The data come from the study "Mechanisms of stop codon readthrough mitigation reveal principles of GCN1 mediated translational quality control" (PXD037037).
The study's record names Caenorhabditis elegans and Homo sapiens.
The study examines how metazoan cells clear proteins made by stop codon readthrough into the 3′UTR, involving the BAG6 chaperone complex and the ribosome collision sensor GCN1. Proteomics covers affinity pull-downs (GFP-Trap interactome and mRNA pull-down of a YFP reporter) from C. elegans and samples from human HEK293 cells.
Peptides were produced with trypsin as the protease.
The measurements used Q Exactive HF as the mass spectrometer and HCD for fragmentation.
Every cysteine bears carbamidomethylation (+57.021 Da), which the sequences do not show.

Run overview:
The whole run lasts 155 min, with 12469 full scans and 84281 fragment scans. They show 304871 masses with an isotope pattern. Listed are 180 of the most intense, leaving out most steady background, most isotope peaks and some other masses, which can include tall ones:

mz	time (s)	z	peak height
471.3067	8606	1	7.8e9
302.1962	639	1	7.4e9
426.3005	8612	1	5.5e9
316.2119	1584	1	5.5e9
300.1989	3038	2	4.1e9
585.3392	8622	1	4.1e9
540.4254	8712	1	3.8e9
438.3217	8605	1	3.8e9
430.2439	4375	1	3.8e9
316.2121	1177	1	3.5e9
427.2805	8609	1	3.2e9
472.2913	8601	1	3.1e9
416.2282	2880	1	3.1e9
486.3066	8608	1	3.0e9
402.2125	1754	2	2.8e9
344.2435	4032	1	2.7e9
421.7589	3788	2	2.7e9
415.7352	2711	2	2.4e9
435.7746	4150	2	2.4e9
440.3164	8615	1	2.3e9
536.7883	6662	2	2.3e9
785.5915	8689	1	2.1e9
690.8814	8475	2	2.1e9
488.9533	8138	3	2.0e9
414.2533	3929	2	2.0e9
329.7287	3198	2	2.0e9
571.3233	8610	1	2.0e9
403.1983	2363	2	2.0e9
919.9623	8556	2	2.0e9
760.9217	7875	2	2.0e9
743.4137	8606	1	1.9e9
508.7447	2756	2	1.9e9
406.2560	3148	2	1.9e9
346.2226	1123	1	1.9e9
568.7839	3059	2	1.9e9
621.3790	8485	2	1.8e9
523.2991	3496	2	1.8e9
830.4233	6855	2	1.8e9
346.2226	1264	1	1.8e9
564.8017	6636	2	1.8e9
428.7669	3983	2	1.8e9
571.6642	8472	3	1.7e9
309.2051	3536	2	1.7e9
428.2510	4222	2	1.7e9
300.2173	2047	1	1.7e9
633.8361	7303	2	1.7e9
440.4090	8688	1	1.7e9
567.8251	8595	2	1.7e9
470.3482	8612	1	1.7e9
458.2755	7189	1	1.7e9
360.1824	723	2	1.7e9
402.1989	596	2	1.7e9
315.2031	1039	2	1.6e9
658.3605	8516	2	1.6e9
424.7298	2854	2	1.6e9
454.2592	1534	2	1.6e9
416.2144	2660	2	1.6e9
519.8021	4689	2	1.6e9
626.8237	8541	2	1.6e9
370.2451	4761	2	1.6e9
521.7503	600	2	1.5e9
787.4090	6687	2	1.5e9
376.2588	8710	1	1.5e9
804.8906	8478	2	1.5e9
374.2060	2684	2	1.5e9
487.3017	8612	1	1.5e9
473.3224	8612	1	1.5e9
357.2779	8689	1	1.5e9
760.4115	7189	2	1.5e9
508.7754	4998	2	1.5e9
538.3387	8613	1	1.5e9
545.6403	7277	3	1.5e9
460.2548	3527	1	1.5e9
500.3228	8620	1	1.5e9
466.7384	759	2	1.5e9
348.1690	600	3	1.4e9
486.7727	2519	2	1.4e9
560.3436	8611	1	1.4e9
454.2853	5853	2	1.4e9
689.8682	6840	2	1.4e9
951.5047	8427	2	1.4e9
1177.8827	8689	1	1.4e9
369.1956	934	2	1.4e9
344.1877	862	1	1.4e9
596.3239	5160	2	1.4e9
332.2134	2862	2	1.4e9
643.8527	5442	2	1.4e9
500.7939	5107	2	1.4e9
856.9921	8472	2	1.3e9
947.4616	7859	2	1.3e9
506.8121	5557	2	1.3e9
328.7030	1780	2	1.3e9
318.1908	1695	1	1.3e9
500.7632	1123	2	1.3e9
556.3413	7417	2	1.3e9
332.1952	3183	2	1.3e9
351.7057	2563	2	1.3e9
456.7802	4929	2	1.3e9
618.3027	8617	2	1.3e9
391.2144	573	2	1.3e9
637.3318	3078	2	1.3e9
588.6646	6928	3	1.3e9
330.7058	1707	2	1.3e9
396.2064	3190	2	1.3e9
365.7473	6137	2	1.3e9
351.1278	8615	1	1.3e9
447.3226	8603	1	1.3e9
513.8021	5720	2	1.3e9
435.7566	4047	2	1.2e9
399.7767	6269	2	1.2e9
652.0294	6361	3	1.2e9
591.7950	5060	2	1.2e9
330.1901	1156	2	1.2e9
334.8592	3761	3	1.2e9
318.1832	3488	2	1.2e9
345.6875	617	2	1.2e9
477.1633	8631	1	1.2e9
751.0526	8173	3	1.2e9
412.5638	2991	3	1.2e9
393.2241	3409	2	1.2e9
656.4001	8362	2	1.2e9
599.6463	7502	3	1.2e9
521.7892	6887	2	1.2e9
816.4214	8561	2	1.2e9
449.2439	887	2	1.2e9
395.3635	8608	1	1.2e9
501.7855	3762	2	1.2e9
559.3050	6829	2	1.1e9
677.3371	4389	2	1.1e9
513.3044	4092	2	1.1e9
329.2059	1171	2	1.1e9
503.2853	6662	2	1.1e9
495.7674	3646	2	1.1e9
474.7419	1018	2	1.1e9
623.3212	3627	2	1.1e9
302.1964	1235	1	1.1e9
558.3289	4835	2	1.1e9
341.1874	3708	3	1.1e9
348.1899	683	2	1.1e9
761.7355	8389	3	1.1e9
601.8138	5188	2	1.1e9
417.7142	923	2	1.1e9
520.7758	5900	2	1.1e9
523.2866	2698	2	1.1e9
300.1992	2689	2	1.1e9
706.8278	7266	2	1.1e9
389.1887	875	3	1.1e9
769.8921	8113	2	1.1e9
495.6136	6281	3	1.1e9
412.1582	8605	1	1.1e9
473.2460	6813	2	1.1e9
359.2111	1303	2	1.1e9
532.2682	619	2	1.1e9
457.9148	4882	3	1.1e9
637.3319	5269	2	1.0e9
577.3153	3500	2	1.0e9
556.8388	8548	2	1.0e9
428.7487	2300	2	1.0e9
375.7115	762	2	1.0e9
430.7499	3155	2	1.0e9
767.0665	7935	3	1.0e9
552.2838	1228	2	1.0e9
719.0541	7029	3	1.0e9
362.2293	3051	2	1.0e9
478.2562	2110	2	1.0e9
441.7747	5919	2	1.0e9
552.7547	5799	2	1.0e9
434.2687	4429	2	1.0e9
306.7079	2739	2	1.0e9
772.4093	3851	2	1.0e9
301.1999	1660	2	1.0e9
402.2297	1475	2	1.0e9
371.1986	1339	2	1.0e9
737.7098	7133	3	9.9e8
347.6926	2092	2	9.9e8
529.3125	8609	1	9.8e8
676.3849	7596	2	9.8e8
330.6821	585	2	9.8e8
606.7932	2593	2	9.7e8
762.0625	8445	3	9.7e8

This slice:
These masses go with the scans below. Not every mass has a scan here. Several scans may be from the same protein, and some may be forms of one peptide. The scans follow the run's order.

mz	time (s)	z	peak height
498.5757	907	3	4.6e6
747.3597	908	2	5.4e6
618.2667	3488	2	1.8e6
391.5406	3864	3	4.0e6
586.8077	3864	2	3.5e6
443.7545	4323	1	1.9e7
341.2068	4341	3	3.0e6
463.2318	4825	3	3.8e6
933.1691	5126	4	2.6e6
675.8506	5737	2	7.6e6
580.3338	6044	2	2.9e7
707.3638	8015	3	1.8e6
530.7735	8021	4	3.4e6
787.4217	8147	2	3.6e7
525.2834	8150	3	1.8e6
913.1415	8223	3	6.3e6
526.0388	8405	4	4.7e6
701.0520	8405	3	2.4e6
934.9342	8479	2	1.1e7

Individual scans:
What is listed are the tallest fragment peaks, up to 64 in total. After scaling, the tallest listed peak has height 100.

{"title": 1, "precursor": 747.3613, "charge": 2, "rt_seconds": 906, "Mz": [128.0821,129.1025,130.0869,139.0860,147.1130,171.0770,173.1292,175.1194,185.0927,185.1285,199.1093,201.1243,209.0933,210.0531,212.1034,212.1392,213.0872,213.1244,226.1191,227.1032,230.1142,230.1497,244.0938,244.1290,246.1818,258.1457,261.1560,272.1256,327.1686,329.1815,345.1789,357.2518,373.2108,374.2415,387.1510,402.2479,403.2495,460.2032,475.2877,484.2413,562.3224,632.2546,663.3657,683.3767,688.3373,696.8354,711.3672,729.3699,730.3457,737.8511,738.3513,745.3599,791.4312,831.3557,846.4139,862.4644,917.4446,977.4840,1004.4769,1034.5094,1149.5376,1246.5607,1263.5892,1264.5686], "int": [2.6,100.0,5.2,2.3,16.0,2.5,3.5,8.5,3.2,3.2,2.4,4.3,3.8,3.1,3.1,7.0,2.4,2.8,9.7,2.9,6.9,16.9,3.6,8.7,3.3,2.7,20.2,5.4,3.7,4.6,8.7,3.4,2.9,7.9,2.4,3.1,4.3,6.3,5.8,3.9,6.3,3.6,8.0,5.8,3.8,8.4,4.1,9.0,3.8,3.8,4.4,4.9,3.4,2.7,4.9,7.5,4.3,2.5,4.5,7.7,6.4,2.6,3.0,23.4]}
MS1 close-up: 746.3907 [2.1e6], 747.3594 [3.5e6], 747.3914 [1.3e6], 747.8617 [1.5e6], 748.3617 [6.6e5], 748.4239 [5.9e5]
Peptide: TKDDGDAQTSTLNK
Posterior probability: 99%
Source protein: Aminopeptidase-like protein AC3.5 (AC3.5, Q17405)
Peak labels: y1-18 129.1025; y1-17 130.0869; y1 147.1130; int(QT-18) 212.1034; b2-18 212.1392; b2-17 213.1244; int(QT) 230.1142; b2 230.1497; int(GDA) 244.0938; y2-17 244.1290; y2 261.1560; b3-18 327.1686; int(TLN) 329.1815; b3 345.1789; y3 374.2415; b4 460.2032; y4 475.2877; y5 562.3224; b6 632.2546; y6 663.3657; y13(2+) 696.8354; parent-18(2+) 738.3513; y7 791.4312; b8 831.3557; y8 862.4644; y9 977.4840; y10 1034.5094; y11 1149.5376; y12-18 1246.5607; y12 1264.5686

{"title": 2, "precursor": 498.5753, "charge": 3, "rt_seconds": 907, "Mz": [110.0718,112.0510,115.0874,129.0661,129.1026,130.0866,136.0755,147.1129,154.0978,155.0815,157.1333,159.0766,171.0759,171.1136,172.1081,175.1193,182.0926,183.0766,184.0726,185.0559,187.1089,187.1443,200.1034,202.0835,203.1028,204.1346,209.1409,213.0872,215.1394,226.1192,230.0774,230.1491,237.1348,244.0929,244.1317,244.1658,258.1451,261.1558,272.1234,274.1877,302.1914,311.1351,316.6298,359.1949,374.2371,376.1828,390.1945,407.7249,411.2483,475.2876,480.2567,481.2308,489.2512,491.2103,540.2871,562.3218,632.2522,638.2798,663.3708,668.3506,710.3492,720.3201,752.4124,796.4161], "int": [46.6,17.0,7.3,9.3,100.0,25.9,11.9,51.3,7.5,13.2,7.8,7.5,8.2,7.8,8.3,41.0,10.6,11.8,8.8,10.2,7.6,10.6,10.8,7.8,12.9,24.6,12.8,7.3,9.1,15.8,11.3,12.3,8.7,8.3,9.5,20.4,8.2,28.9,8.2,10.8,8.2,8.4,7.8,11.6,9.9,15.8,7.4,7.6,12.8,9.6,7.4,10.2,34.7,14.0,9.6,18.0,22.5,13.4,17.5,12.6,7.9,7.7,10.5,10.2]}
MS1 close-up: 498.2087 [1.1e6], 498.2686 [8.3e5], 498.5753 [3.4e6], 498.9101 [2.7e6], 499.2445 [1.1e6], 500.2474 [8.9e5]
The same neutral mass as scan 1, in a different charge state and at about the same time. Shared peaks include scan 1's b2, b6, y1, y2, y3, y4, y5 and y6.
Peptide: TKDDGDAQTSTLNK
Posterior probability: 99%
Source protein: Aminopeptidase-like protein AC3.5 (AC3.5, Q17405)
Peak labels: y1-18 129.1026; y1-17 130.0866; y1 147.1129; b2 230.1491; int(GDA) 244.0929; y2-17 244.1317; y2 261.1558; b6(2+) 316.6298; y3 374.2371; y4 475.2876; y9(2+) 489.2512; y5 562.3218; b6 632.2522; y6 663.3708

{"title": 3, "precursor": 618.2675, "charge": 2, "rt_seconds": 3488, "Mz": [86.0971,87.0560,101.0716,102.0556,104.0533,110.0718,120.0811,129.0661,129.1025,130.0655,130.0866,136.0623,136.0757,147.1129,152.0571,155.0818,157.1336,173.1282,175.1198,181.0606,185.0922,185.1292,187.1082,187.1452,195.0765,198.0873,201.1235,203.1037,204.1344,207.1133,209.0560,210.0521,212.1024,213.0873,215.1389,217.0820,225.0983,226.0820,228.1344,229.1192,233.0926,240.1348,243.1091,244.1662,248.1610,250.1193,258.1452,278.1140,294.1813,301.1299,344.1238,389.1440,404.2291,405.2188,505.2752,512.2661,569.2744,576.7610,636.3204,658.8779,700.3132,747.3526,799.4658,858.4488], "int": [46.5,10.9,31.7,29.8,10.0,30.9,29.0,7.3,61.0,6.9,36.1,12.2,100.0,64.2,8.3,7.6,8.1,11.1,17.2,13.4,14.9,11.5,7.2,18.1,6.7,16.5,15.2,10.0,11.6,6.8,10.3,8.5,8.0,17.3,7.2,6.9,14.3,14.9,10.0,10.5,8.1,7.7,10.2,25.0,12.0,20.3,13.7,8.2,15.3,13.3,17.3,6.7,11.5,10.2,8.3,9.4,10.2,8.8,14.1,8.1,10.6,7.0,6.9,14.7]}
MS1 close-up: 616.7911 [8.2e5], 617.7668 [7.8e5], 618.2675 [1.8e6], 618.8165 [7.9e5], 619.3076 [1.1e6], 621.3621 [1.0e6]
Peptide: QNYEMM[Oxidation]QFK picked at isotope +1
Posterior probability: 90%
Other candidates: QNYEM[Oxidation]MQFK picked at isotope +1 5%
The fragments leave the site open.
Source protein: Aminopeptidase-like protein AC3.5 (AC3.5, Q17405)
Peak labels, taking the likeliest candidate: immonium N 87.0560; a1 101.0716; immonium E 102.0556; immonium M 104.0533; immonium F 120.0811; y1-18 129.1025; y1-17 130.0866; immonium Y 136.0757; y1 147.1129; b2-18 225.0983; b2-17 226.0820; b2 243.1091; y2 294.1813; b3-17 389.1440; y3-18 404.2291; y4-64 505.2752; y4 569.2744; y5-64 636.3204; y5 700.3132

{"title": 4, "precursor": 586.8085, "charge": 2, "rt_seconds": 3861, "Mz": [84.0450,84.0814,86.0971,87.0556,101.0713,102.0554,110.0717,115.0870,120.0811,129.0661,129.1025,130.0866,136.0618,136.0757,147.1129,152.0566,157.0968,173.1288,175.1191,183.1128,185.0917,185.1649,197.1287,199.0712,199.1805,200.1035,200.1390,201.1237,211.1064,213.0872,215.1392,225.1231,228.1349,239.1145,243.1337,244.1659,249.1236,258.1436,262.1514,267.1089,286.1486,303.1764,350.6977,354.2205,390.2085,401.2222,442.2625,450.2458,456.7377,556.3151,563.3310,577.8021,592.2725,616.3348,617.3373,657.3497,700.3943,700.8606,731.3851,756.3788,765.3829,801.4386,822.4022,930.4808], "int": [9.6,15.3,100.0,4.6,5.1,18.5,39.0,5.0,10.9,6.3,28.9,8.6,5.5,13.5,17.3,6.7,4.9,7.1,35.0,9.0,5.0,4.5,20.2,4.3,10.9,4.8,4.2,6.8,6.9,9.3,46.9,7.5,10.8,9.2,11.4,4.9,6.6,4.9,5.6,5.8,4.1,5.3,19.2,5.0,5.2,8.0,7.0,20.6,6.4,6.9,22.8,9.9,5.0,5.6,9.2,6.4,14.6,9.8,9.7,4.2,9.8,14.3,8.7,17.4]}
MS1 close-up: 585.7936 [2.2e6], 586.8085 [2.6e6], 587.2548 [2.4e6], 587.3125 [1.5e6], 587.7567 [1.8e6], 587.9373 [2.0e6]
Peptide: EIETHIFQR
Posterior probability: 99%
Source protein: K Homology domain-containing protein (mex-3, H2L067)
Peak labels: immonium E-18 84.0450; immonium L/I 86.0971; immonium Q 101.0713; a1 102.0554; immonium H 110.0717; immonium F 120.0811; y1 175.1191; a2 215.1392; b2-18 225.1231; int(TH) 239.1145; b2 243.1337; y2-17 286.1486; y2 303.1764; y5(2+) 350.6977; y6(2+) 401.2222; y3 450.2458; y7-18(2+) 456.7377; y4 563.3310; parent-18(2+) 577.8021; b5-18 592.2725; y5 700.3943; y6 801.4386; y7 930.4808

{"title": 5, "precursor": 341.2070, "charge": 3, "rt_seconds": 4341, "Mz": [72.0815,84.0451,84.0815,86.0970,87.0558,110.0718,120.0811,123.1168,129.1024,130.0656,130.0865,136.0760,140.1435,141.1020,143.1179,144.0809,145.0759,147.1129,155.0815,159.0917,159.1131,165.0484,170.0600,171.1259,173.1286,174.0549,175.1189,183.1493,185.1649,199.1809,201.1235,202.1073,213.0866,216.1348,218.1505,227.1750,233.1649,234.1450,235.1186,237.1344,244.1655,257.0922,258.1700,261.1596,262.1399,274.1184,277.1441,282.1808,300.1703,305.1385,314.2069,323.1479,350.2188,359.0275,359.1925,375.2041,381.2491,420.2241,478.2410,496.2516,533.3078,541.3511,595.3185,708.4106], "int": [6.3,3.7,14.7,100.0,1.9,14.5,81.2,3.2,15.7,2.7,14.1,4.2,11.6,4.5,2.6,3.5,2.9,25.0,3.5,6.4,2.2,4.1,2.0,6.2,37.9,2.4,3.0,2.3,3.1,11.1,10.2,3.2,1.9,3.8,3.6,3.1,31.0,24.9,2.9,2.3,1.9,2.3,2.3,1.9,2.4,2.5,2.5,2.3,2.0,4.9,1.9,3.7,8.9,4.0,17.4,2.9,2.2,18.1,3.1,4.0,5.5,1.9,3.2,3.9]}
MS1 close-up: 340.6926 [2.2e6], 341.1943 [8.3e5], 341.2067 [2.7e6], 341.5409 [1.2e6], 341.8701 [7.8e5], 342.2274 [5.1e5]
Peptide: LSLLVHPDK
Posterior probability: 95%
Other candidates: LSILVHPDK 5%
I/L variants: identical fragment masses.
Source protein: J domain-containing protein (dnj-30, Q95Y44)
Peak labels, taking the likeliest candidate: immonium V 72.0815; immonium K-17 84.0815; immonium L/I 86.0970; immonium H 110.0718; y1-18 129.1024; y1-17 130.0865; y1 147.1129; a2 173.1286; int(LL-28) 199.1809; b2 201.1235; int(PD) 213.0866; int(LL) 227.1750; int(HP) 235.1186; int(VH) 237.1344; y2 262.1399; b3 314.2069; int(LVH) 350.2188; y3 359.1925; y4-18 478.2410; y4 496.2516; y5 595.3185; y6 708.4106

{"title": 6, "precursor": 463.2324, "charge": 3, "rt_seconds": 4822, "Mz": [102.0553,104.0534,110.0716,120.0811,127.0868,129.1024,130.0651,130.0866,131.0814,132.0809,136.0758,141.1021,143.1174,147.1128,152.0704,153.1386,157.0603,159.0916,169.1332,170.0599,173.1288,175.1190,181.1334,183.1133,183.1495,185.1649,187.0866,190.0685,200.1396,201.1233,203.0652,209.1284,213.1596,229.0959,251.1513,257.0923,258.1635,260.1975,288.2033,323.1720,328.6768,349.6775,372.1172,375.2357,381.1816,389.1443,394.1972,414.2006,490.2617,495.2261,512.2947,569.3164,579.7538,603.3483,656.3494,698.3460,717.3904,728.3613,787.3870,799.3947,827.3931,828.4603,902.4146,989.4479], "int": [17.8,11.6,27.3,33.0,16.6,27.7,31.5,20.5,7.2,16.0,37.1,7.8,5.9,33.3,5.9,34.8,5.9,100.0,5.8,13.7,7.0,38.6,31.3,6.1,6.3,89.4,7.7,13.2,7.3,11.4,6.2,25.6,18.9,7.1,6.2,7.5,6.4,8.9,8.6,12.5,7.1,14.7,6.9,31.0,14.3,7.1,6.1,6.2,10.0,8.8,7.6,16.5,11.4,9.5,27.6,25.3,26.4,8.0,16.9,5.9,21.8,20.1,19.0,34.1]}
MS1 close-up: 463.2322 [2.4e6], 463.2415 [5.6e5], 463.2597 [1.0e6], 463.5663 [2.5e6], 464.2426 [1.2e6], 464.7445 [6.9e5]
Peptide: IVWSDMSGHSIR
Posterior probability: 99%
Source protein: Nidogen (nid-1, Q93791)
Peak labels: immonium M 104.0534; immonium H 110.0716; immonium W 159.0916; int(SI-28) 173.1288; y1 175.1190; int(SI-18) 183.1133; a2 185.1649; int(SI) 201.1233; int(SD) 203.0652; b2 213.1596; y2 288.2033; y6(2+) 328.6768; y3 375.2357; int(WSD) 389.1443; y7(2+) 394.1972; y9(2+) 495.2261; y4 512.2947; y5 569.3164; y10-17(2+) 579.7538; y6 656.3494; y7 787.3870; y8 902.4146; y9 989.4479

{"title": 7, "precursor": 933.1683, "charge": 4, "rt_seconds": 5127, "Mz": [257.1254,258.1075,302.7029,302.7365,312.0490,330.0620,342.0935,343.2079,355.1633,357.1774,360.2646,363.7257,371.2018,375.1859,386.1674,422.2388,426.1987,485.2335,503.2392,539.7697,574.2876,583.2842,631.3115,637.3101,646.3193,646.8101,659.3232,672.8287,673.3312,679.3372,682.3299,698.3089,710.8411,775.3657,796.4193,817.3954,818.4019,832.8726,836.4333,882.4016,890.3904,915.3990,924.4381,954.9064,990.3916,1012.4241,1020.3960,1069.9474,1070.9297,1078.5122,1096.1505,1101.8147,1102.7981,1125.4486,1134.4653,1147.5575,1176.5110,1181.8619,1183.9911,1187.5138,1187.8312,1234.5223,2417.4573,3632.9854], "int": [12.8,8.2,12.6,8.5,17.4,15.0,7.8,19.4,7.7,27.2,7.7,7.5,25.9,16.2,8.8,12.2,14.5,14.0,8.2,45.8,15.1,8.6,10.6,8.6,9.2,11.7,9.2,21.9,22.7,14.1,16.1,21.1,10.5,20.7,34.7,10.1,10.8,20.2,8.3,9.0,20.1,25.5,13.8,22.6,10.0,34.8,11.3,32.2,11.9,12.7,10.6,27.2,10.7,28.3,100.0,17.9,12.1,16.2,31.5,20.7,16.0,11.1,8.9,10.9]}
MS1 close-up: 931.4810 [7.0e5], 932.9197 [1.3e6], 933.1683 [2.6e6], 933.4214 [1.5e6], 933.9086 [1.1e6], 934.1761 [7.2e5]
Peptide: APQEPRPELENTVEDDEDDEQVDGTRYEEPAR picked at isotope +1
Posterior probability: 98%
Source protein: Nidogen (nid-1, Q93791)
Peak labels: int(QE) 258.1075; y3 343.2079; int(LEN) 357.1774; b4 426.1987; y9(2+) 539.7697; b10(2+) 574.2876; y5-18 583.2842; b11(2+) 631.3115; y11(2+) 646.8101; b12-18(2+) 672.8287; b12-17(2+) 673.3312; y12(2+) 710.8411; y13(2+) 775.3657; y14(2+) 832.8726; y15(2+) 890.3904; y16(2+) 954.9064; y17(2+) 1012.4241; y18(2+) 1069.9474; y9 1078.5122; y28(3+) 1101.8147; y19-18(2+) 1125.4486; y19(2+) 1134.4653; b10 1147.5575; y10-17 1176.5110; y20(2+) 1183.9911; y30(3+) 1187.5138; y21(2+) 1234.5223

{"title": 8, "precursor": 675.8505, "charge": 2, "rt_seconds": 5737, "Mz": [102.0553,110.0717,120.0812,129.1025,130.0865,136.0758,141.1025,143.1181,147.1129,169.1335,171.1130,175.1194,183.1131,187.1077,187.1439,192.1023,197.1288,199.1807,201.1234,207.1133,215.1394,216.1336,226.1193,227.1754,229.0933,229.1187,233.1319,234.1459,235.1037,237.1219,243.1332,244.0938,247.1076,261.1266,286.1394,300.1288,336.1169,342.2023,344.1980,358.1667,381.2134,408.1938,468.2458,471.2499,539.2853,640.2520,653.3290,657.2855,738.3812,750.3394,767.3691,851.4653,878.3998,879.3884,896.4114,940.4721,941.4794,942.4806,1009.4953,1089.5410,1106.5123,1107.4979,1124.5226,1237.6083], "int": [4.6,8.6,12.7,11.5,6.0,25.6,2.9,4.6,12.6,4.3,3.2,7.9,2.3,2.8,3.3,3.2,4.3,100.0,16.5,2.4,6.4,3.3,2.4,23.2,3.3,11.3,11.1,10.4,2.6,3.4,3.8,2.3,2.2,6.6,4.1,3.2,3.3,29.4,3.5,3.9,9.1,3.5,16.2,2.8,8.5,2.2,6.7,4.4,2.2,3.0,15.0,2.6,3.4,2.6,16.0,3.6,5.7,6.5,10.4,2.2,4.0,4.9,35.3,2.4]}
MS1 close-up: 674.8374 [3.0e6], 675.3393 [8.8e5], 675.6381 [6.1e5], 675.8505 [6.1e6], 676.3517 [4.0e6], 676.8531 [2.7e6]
Peptide: LIDLENNASFSK
Posterior probability: 99%
Source protein: PUM-HD domain-containing protein (puf-3, Q9U2G4)
Peak labels: immonium E 102.0553; immonium F 120.0812; y1-18 129.1025; y1-17 130.0865; y1 147.1129; a2 199.1807; int(ID-28) 201.1234; int(LE-28) 215.1394; y2-18 216.1336; b2 227.1754; int(NN) 229.0933; int(ID) 229.1187; y2 234.1459; int(LE) 243.1332; int(EN) 244.0938; int(NNA) 300.1288; b3 342.2023; y3 381.2134; y4 468.2458; y5 539.2853; y6 653.3290; y7-17 750.3394; y7 767.3691; y8-18 878.3998; y8-17 879.3884; y8 896.4114; y9 1009.4953; y10-18 1106.5123; y10-17 1107.4979; y10 1124.5226; y11 1237.6083

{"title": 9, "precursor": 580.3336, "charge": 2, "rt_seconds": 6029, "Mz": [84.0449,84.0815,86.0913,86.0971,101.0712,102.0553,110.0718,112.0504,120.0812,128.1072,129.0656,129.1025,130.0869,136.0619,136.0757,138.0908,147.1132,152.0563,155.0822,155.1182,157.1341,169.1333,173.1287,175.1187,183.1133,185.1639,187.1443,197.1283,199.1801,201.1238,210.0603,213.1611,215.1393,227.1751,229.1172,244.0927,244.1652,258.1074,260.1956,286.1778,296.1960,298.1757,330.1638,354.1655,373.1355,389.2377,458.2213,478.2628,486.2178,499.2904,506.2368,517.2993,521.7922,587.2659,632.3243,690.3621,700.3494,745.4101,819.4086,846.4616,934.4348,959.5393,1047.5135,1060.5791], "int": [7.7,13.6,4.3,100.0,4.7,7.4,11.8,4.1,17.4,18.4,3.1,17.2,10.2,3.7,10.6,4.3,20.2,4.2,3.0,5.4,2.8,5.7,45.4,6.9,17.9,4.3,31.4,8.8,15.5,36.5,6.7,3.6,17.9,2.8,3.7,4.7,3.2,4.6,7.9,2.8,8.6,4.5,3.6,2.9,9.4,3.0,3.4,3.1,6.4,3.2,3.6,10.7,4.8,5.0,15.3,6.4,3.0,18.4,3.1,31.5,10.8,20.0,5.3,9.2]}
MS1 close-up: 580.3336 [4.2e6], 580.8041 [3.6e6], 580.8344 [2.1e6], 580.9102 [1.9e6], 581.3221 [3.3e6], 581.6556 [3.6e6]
Peptide: VTLTLDQELK
Posterior probability: 99%
Source protein: Aminopeptidase-like protein AC3.5 (AC3.5, Q17405)
Peak labels: immonium E-18 84.0449; immonium K-17 84.0815; immonium L/I 86.0971; immonium Q 101.0712; immonium E 102.0553; y1-18 129.1025; y1-17 130.0869; y1 147.1132; a2 173.1287; b2-18 183.1133; int(TL-28) 187.1443; int(TL-18) 197.1283; b2 201.1238; int(TL) 215.1393; int(LD) 229.1172; int(DQ) 244.0927; int(QE) 258.1074; y2 260.1956; b3-18 296.1960; int(TLD) 330.1638; int(DQE) 373.1355; y3 389.2377; int(TLDQ) 458.2213; int(LDQE) 486.2178; y4-18 499.2904; y4 517.2993; y9-18(2+) 521.7922; y5 632.3243; y6 745.4101; y7 846.4616; y8 959.5393; y9 1060.5791

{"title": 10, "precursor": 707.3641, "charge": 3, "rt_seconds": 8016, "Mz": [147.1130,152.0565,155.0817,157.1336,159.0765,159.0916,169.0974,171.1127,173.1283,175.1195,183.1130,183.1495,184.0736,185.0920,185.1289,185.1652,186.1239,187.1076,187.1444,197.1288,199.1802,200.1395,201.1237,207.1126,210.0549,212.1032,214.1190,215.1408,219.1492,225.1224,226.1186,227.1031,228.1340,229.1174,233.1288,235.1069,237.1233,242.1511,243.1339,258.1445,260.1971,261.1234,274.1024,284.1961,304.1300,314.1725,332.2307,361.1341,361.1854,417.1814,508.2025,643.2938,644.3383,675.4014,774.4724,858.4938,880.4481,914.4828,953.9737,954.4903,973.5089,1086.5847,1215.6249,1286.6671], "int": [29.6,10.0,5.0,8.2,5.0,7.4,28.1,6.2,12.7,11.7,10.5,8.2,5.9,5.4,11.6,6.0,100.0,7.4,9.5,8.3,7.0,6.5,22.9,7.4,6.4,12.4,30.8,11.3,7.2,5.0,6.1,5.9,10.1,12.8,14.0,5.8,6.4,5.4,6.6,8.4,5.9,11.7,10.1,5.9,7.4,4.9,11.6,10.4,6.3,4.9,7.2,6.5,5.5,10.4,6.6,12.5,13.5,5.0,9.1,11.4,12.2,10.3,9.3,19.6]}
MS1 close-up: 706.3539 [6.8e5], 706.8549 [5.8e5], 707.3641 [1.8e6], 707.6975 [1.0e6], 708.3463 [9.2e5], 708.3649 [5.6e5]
Peptide: NVFSSADIAEIDHEFIGKK
Posterior probability: 99%
Source protein: Aminopeptidase-like protein AC3.5 (AC3.5, Q17405)
Peak labels: y1 147.1130; a2 186.1239; b2 214.1190; int(SAD) 274.1024; int(IAE) 314.1725; y3 332.2307; int(SSAD) 361.1341; b3 361.1854; y7 858.4938; y16(2+) 880.4481; y17(2+) 953.9737; y8 973.5089; y9 1086.5847; y10 1215.6249; y11 1286.6671

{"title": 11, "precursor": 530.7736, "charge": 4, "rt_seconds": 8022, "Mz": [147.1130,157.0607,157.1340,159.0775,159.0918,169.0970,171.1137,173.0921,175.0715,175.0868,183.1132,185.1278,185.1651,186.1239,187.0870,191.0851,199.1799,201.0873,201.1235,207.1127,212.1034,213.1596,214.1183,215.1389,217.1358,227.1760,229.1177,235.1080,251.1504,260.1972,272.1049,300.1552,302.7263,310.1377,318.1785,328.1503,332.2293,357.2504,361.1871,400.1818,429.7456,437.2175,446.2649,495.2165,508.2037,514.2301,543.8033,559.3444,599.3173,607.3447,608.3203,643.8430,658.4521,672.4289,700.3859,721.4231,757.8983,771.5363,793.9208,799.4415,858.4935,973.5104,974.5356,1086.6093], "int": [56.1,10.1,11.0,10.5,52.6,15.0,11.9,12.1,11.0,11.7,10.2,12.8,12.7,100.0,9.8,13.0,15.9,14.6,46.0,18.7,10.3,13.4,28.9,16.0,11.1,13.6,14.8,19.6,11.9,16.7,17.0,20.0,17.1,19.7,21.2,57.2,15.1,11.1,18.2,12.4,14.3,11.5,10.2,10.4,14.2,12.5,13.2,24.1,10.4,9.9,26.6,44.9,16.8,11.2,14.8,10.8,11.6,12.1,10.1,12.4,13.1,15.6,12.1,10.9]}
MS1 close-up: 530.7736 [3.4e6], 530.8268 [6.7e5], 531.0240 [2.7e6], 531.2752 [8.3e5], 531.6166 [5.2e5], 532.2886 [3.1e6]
Same neutral mass as scan 10, in a different charge state and at about the same time. The peaks in common include scan 10's b2, b3, y1, y3, y7, y8 and y9.
Peptide: NVFSSADIAEIDHEFIGKK
Posterior probability: 99%
Source protein: Aminopeptidase-like protein AC3.5 (AC3.5, Q17405)
Peak labels: y1 147.1130; a2 186.1239; b2 214.1183; int(ADI) 300.1552; y3 332.2293; b3 361.1871; y7(2+) 429.7456; int(EIDH) 495.2165; y9(2+) 543.8033; y10-18(2+) 599.3173; y10(2+) 608.3203; y11(2+) 643.8430; y12(2+) 700.3859; y6 721.4231; y13(2+) 757.8983; y7 858.4935; y8 973.5104; y9 1086.6093

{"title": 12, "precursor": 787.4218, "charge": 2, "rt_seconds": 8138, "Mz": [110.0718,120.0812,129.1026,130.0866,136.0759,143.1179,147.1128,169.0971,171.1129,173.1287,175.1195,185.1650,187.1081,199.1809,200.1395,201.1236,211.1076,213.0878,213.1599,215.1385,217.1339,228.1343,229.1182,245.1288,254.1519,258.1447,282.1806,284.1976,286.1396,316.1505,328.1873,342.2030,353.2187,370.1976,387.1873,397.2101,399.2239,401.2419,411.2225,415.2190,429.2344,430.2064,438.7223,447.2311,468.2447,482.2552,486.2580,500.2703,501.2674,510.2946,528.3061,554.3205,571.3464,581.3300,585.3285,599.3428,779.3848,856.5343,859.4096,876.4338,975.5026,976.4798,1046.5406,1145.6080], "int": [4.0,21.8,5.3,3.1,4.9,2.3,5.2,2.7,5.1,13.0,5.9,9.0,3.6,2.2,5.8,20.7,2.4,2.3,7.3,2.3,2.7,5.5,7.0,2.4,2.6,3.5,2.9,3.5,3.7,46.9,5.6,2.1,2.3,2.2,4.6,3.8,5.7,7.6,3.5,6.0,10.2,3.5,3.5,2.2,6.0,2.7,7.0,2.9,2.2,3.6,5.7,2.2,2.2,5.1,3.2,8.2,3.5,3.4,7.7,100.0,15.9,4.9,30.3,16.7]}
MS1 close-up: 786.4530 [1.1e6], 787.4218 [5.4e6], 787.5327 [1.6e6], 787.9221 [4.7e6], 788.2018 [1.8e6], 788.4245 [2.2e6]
Peptide: SLDIVAVPGFQTGNR
Posterior probability: 99%
Source protein: Aminopeptidase-like protein AC3.5 (AC3.5, Q17405)
Peak labels: immonium F 120.0812; int(VA-28) 143.1179; int(VA) 171.1129; a2 173.1287; y1 175.1195; int(IV-28) 185.1650; b2 201.1236; int(IV) 213.1599; int(LD) 229.1182; int(VPG) 254.1519; int(IVA) 284.1976; b3 316.1505; int(DIV) 328.1873; int(LDI) 342.2030; int(DIVA) 399.2239; a4 401.2419; b4-18 411.2225; b4 429.2344; y4-17 430.2064; y8(2+) 438.7223; y4 447.2311; b5-18 510.2946; b5 528.3061; a6 571.3464; b6-18 581.3300; b6 599.3428; y7 779.3848; y8-17 859.4096; y8 876.4338; y9 975.5026; y10 1046.5406; y11 1145.6080

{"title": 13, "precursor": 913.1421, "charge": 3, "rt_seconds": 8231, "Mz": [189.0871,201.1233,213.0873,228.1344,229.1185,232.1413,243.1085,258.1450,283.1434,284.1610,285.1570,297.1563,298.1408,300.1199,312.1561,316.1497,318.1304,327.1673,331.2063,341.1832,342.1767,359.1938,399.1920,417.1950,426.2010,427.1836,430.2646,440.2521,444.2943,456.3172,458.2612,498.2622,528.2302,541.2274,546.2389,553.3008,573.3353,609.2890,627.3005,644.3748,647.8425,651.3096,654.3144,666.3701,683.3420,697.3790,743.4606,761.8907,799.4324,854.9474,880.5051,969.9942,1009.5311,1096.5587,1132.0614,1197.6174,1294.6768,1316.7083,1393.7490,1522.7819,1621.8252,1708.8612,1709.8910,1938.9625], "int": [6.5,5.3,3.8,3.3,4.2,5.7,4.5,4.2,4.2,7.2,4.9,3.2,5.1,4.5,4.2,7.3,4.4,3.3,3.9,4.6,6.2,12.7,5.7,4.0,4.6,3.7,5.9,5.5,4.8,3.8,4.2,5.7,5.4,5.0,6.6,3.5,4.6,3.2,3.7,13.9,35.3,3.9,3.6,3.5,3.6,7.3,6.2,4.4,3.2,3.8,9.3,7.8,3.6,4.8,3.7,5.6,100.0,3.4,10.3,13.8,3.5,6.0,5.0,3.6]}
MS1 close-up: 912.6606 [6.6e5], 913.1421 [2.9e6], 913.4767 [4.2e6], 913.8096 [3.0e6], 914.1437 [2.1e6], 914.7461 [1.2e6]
Peptide: TSIGVQNVTESVEVPTSEHVAEIVGR
Posterior probability: 99%
Source protein: K Homology domain-containing protein (mex-3, H2L067)
Peak labels: b2 189.0871; int(SI) 201.1233; int(VQ) 228.1344; int(VE) 229.1185; y2 232.1413; int(QN) 243.1085; int(SIG) 258.1450; b3-18 284.1610; int(GVQ) 285.1570; int(ESV-18) 298.1408; int(TES-18) 300.1199; int(ESV) 316.1497; int(TES) 318.1304; y3 331.2063; b4-18 341.1832; int(VQN) 342.1767; b4 359.1938; int(VTES) 417.1950; a5 430.2646; b5-18 440.2521; y4 444.2943; b5 458.2612; y5 573.3353; y6 644.3748; y12(2+) 647.8425; int(PTSEHV) 651.3096; b7-17 683.3420; y13(2+) 697.3790; y14(2+) 761.8907; b8 799.4324; y16(2+) 854.9474; y8 880.5051; y18(2+) 969.9942; y9 1009.5311; y10 1096.5587; y21-17(2+) 1132.0614; y11 1197.6174; y12 1294.6768; y13 1393.7490; y14 1522.7819; y15 1621.8252; y16 1708.8612; y18 1938.9625

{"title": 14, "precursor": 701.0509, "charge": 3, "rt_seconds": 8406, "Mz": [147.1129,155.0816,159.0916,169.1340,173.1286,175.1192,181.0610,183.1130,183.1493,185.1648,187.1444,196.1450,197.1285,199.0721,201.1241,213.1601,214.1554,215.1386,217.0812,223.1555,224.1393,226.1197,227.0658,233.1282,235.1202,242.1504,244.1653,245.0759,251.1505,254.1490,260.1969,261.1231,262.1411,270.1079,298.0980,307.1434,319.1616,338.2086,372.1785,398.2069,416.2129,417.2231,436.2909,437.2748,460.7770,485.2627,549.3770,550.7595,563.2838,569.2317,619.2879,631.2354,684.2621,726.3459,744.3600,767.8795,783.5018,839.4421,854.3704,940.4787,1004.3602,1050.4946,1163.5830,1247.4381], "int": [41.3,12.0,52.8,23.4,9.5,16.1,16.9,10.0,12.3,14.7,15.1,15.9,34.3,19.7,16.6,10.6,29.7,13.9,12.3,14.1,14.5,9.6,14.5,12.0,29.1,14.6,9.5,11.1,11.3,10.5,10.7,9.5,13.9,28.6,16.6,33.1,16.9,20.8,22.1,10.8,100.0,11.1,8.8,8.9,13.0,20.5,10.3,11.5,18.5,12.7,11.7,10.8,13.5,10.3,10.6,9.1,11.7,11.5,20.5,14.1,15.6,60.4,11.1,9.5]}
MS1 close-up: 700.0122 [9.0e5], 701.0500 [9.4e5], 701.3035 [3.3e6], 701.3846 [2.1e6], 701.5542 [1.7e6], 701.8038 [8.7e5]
Peptide: QLIVIPHHIPVGIDFDCK
Posterior probability: 99%
Source protein: Nidogen (nid-1, Q93791)
Peak labels: y1 147.1129; a2 214.1554; b2-18 224.1393; b2 242.1504; int(PVG) 254.1490; y2 307.1434; b3-17 338.2086; int(PHH) 372.1785; b4-18 436.2909; b4-17 437.2748; b8-18(2+) 460.7770; int(IPHH) 485.2627; b5-18 549.3770; y5 684.2621; y13(2+) 767.8795; y7 854.3704; y9 1050.4946; y10 1163.5830

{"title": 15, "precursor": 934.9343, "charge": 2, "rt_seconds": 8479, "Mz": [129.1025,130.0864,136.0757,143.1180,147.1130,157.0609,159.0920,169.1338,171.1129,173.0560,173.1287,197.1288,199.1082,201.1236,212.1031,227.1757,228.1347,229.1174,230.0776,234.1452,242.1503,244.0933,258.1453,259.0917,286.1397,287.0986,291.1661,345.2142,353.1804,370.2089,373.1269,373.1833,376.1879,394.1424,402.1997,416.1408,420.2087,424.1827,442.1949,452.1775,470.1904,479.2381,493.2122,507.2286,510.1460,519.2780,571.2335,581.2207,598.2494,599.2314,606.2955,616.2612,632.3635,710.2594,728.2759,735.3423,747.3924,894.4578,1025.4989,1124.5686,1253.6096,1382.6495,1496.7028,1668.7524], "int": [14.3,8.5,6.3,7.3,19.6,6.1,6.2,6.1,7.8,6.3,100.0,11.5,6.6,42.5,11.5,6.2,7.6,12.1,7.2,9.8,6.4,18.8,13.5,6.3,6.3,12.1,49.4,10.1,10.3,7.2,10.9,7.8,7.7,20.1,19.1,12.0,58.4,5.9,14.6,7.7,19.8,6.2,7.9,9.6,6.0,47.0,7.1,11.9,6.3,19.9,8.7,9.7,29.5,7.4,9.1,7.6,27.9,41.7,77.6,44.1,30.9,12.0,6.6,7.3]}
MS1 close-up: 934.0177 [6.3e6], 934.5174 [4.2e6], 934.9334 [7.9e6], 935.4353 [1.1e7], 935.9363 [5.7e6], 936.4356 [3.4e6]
Peptide: SLGDNEEVMFDIVEGSK
Posterior probability: 99%
Source protein: CSD domain-containing protein (cey-1, O62213)
Peak labels: y1-18 129.1025; y1-17 130.0864; int(LG-28) 143.1180; y1 147.1130; int(LG) 171.1129; int(GD) 173.0560; a2 173.1287; b2 201.1236; int(EV) 229.1174; int(DN) 230.0776; y2 234.1452; int(NE) 244.0933; b3 258.1453; int(EE) 259.0917; int(LGD) 286.1397; int(GDN) 287.0986; y3 291.1661; int(FDI) 376.1879; int(MFD) 394.1424; y4-18 402.1997; int(GDNE) 416.1408; y4 420.2087; b5-17 470.1904; int(VMFD) 493.2122; int(EVMF) 507.2286; y5 519.2780; b6-18 598.2494; b6-17 599.2314; b6 616.2612; y6 632.3635; b7-17 728.2759; y7 747.3924; y8 894.4578; y9 1025.4989; y10 1124.5686; y11 1253.6096; y12 1382.6495; y13 1496.7028; y15 1668.7524

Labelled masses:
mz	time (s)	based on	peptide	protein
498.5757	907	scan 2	TKDDGDAQTSTLNK	AC3.5
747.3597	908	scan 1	TKDDGDAQTSTLNK	AC3.5
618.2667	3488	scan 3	QNYEMM[Oxidation]QFK picked at isotope +1 (site uncertain)	AC3.5
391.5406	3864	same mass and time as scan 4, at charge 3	EIETHIFQR	mex-3
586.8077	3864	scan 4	EIETHIFQR	mex-3
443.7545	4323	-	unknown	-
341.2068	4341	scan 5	LSLLVHPDK	dnj-30
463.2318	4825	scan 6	IVWSDMSGHSIR	nid-1
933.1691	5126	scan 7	APQEPRPELENTVEDDEDDEQVDGTRYEEPAR picked at isotope +1	nid-1
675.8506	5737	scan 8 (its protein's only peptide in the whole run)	LIDLENNASFSK	puf-3 (rests on one peptide)
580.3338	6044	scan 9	VTLTLDQELK	AC3.5
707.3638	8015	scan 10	NVFSSADIAEIDHEFIGKK	AC3.5
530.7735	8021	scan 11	NVFSSADIAEIDHEFIGKK	AC3.5
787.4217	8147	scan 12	SLDIVAVPGFQTGNR	AC3.5
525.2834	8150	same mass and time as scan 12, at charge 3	SLDIVAVPGFQTGNR	AC3.5
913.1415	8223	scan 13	TSIGVQNVTESVEVPTSEHVAEIVGR	mex-3
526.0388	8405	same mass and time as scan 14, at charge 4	QLIVIPHHIPVGIDFDCK	nid-1
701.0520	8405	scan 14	QLIVIPHHIPVGIDFDCK	nid-1
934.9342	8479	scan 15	SLGDNEEVMFDIVEGSK	cey-1

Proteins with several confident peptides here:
- Scans 1, 2, 3, 9, 10, 11 and 12: 5 peptides of Aminopeptidase-like protein AC3.5 (AC3.5, Q17405). These scans cover residues 104-112, 281-290, 372-385, 447-461 and 564-582 of its 1090 residues.
- Scans 4 and 13: 2 peptides of K Homology domain-containing protein (mex-3, H2L067). These scans cover residues 71-96 and 224-232 of its 443 residues.
- Scans 6, 7 and 14: 3 peptides of Nidogen (nid-1, Q93791). These scans cover residues 296-327, 1310-1327 and 1331-1342 of its 1584 residues.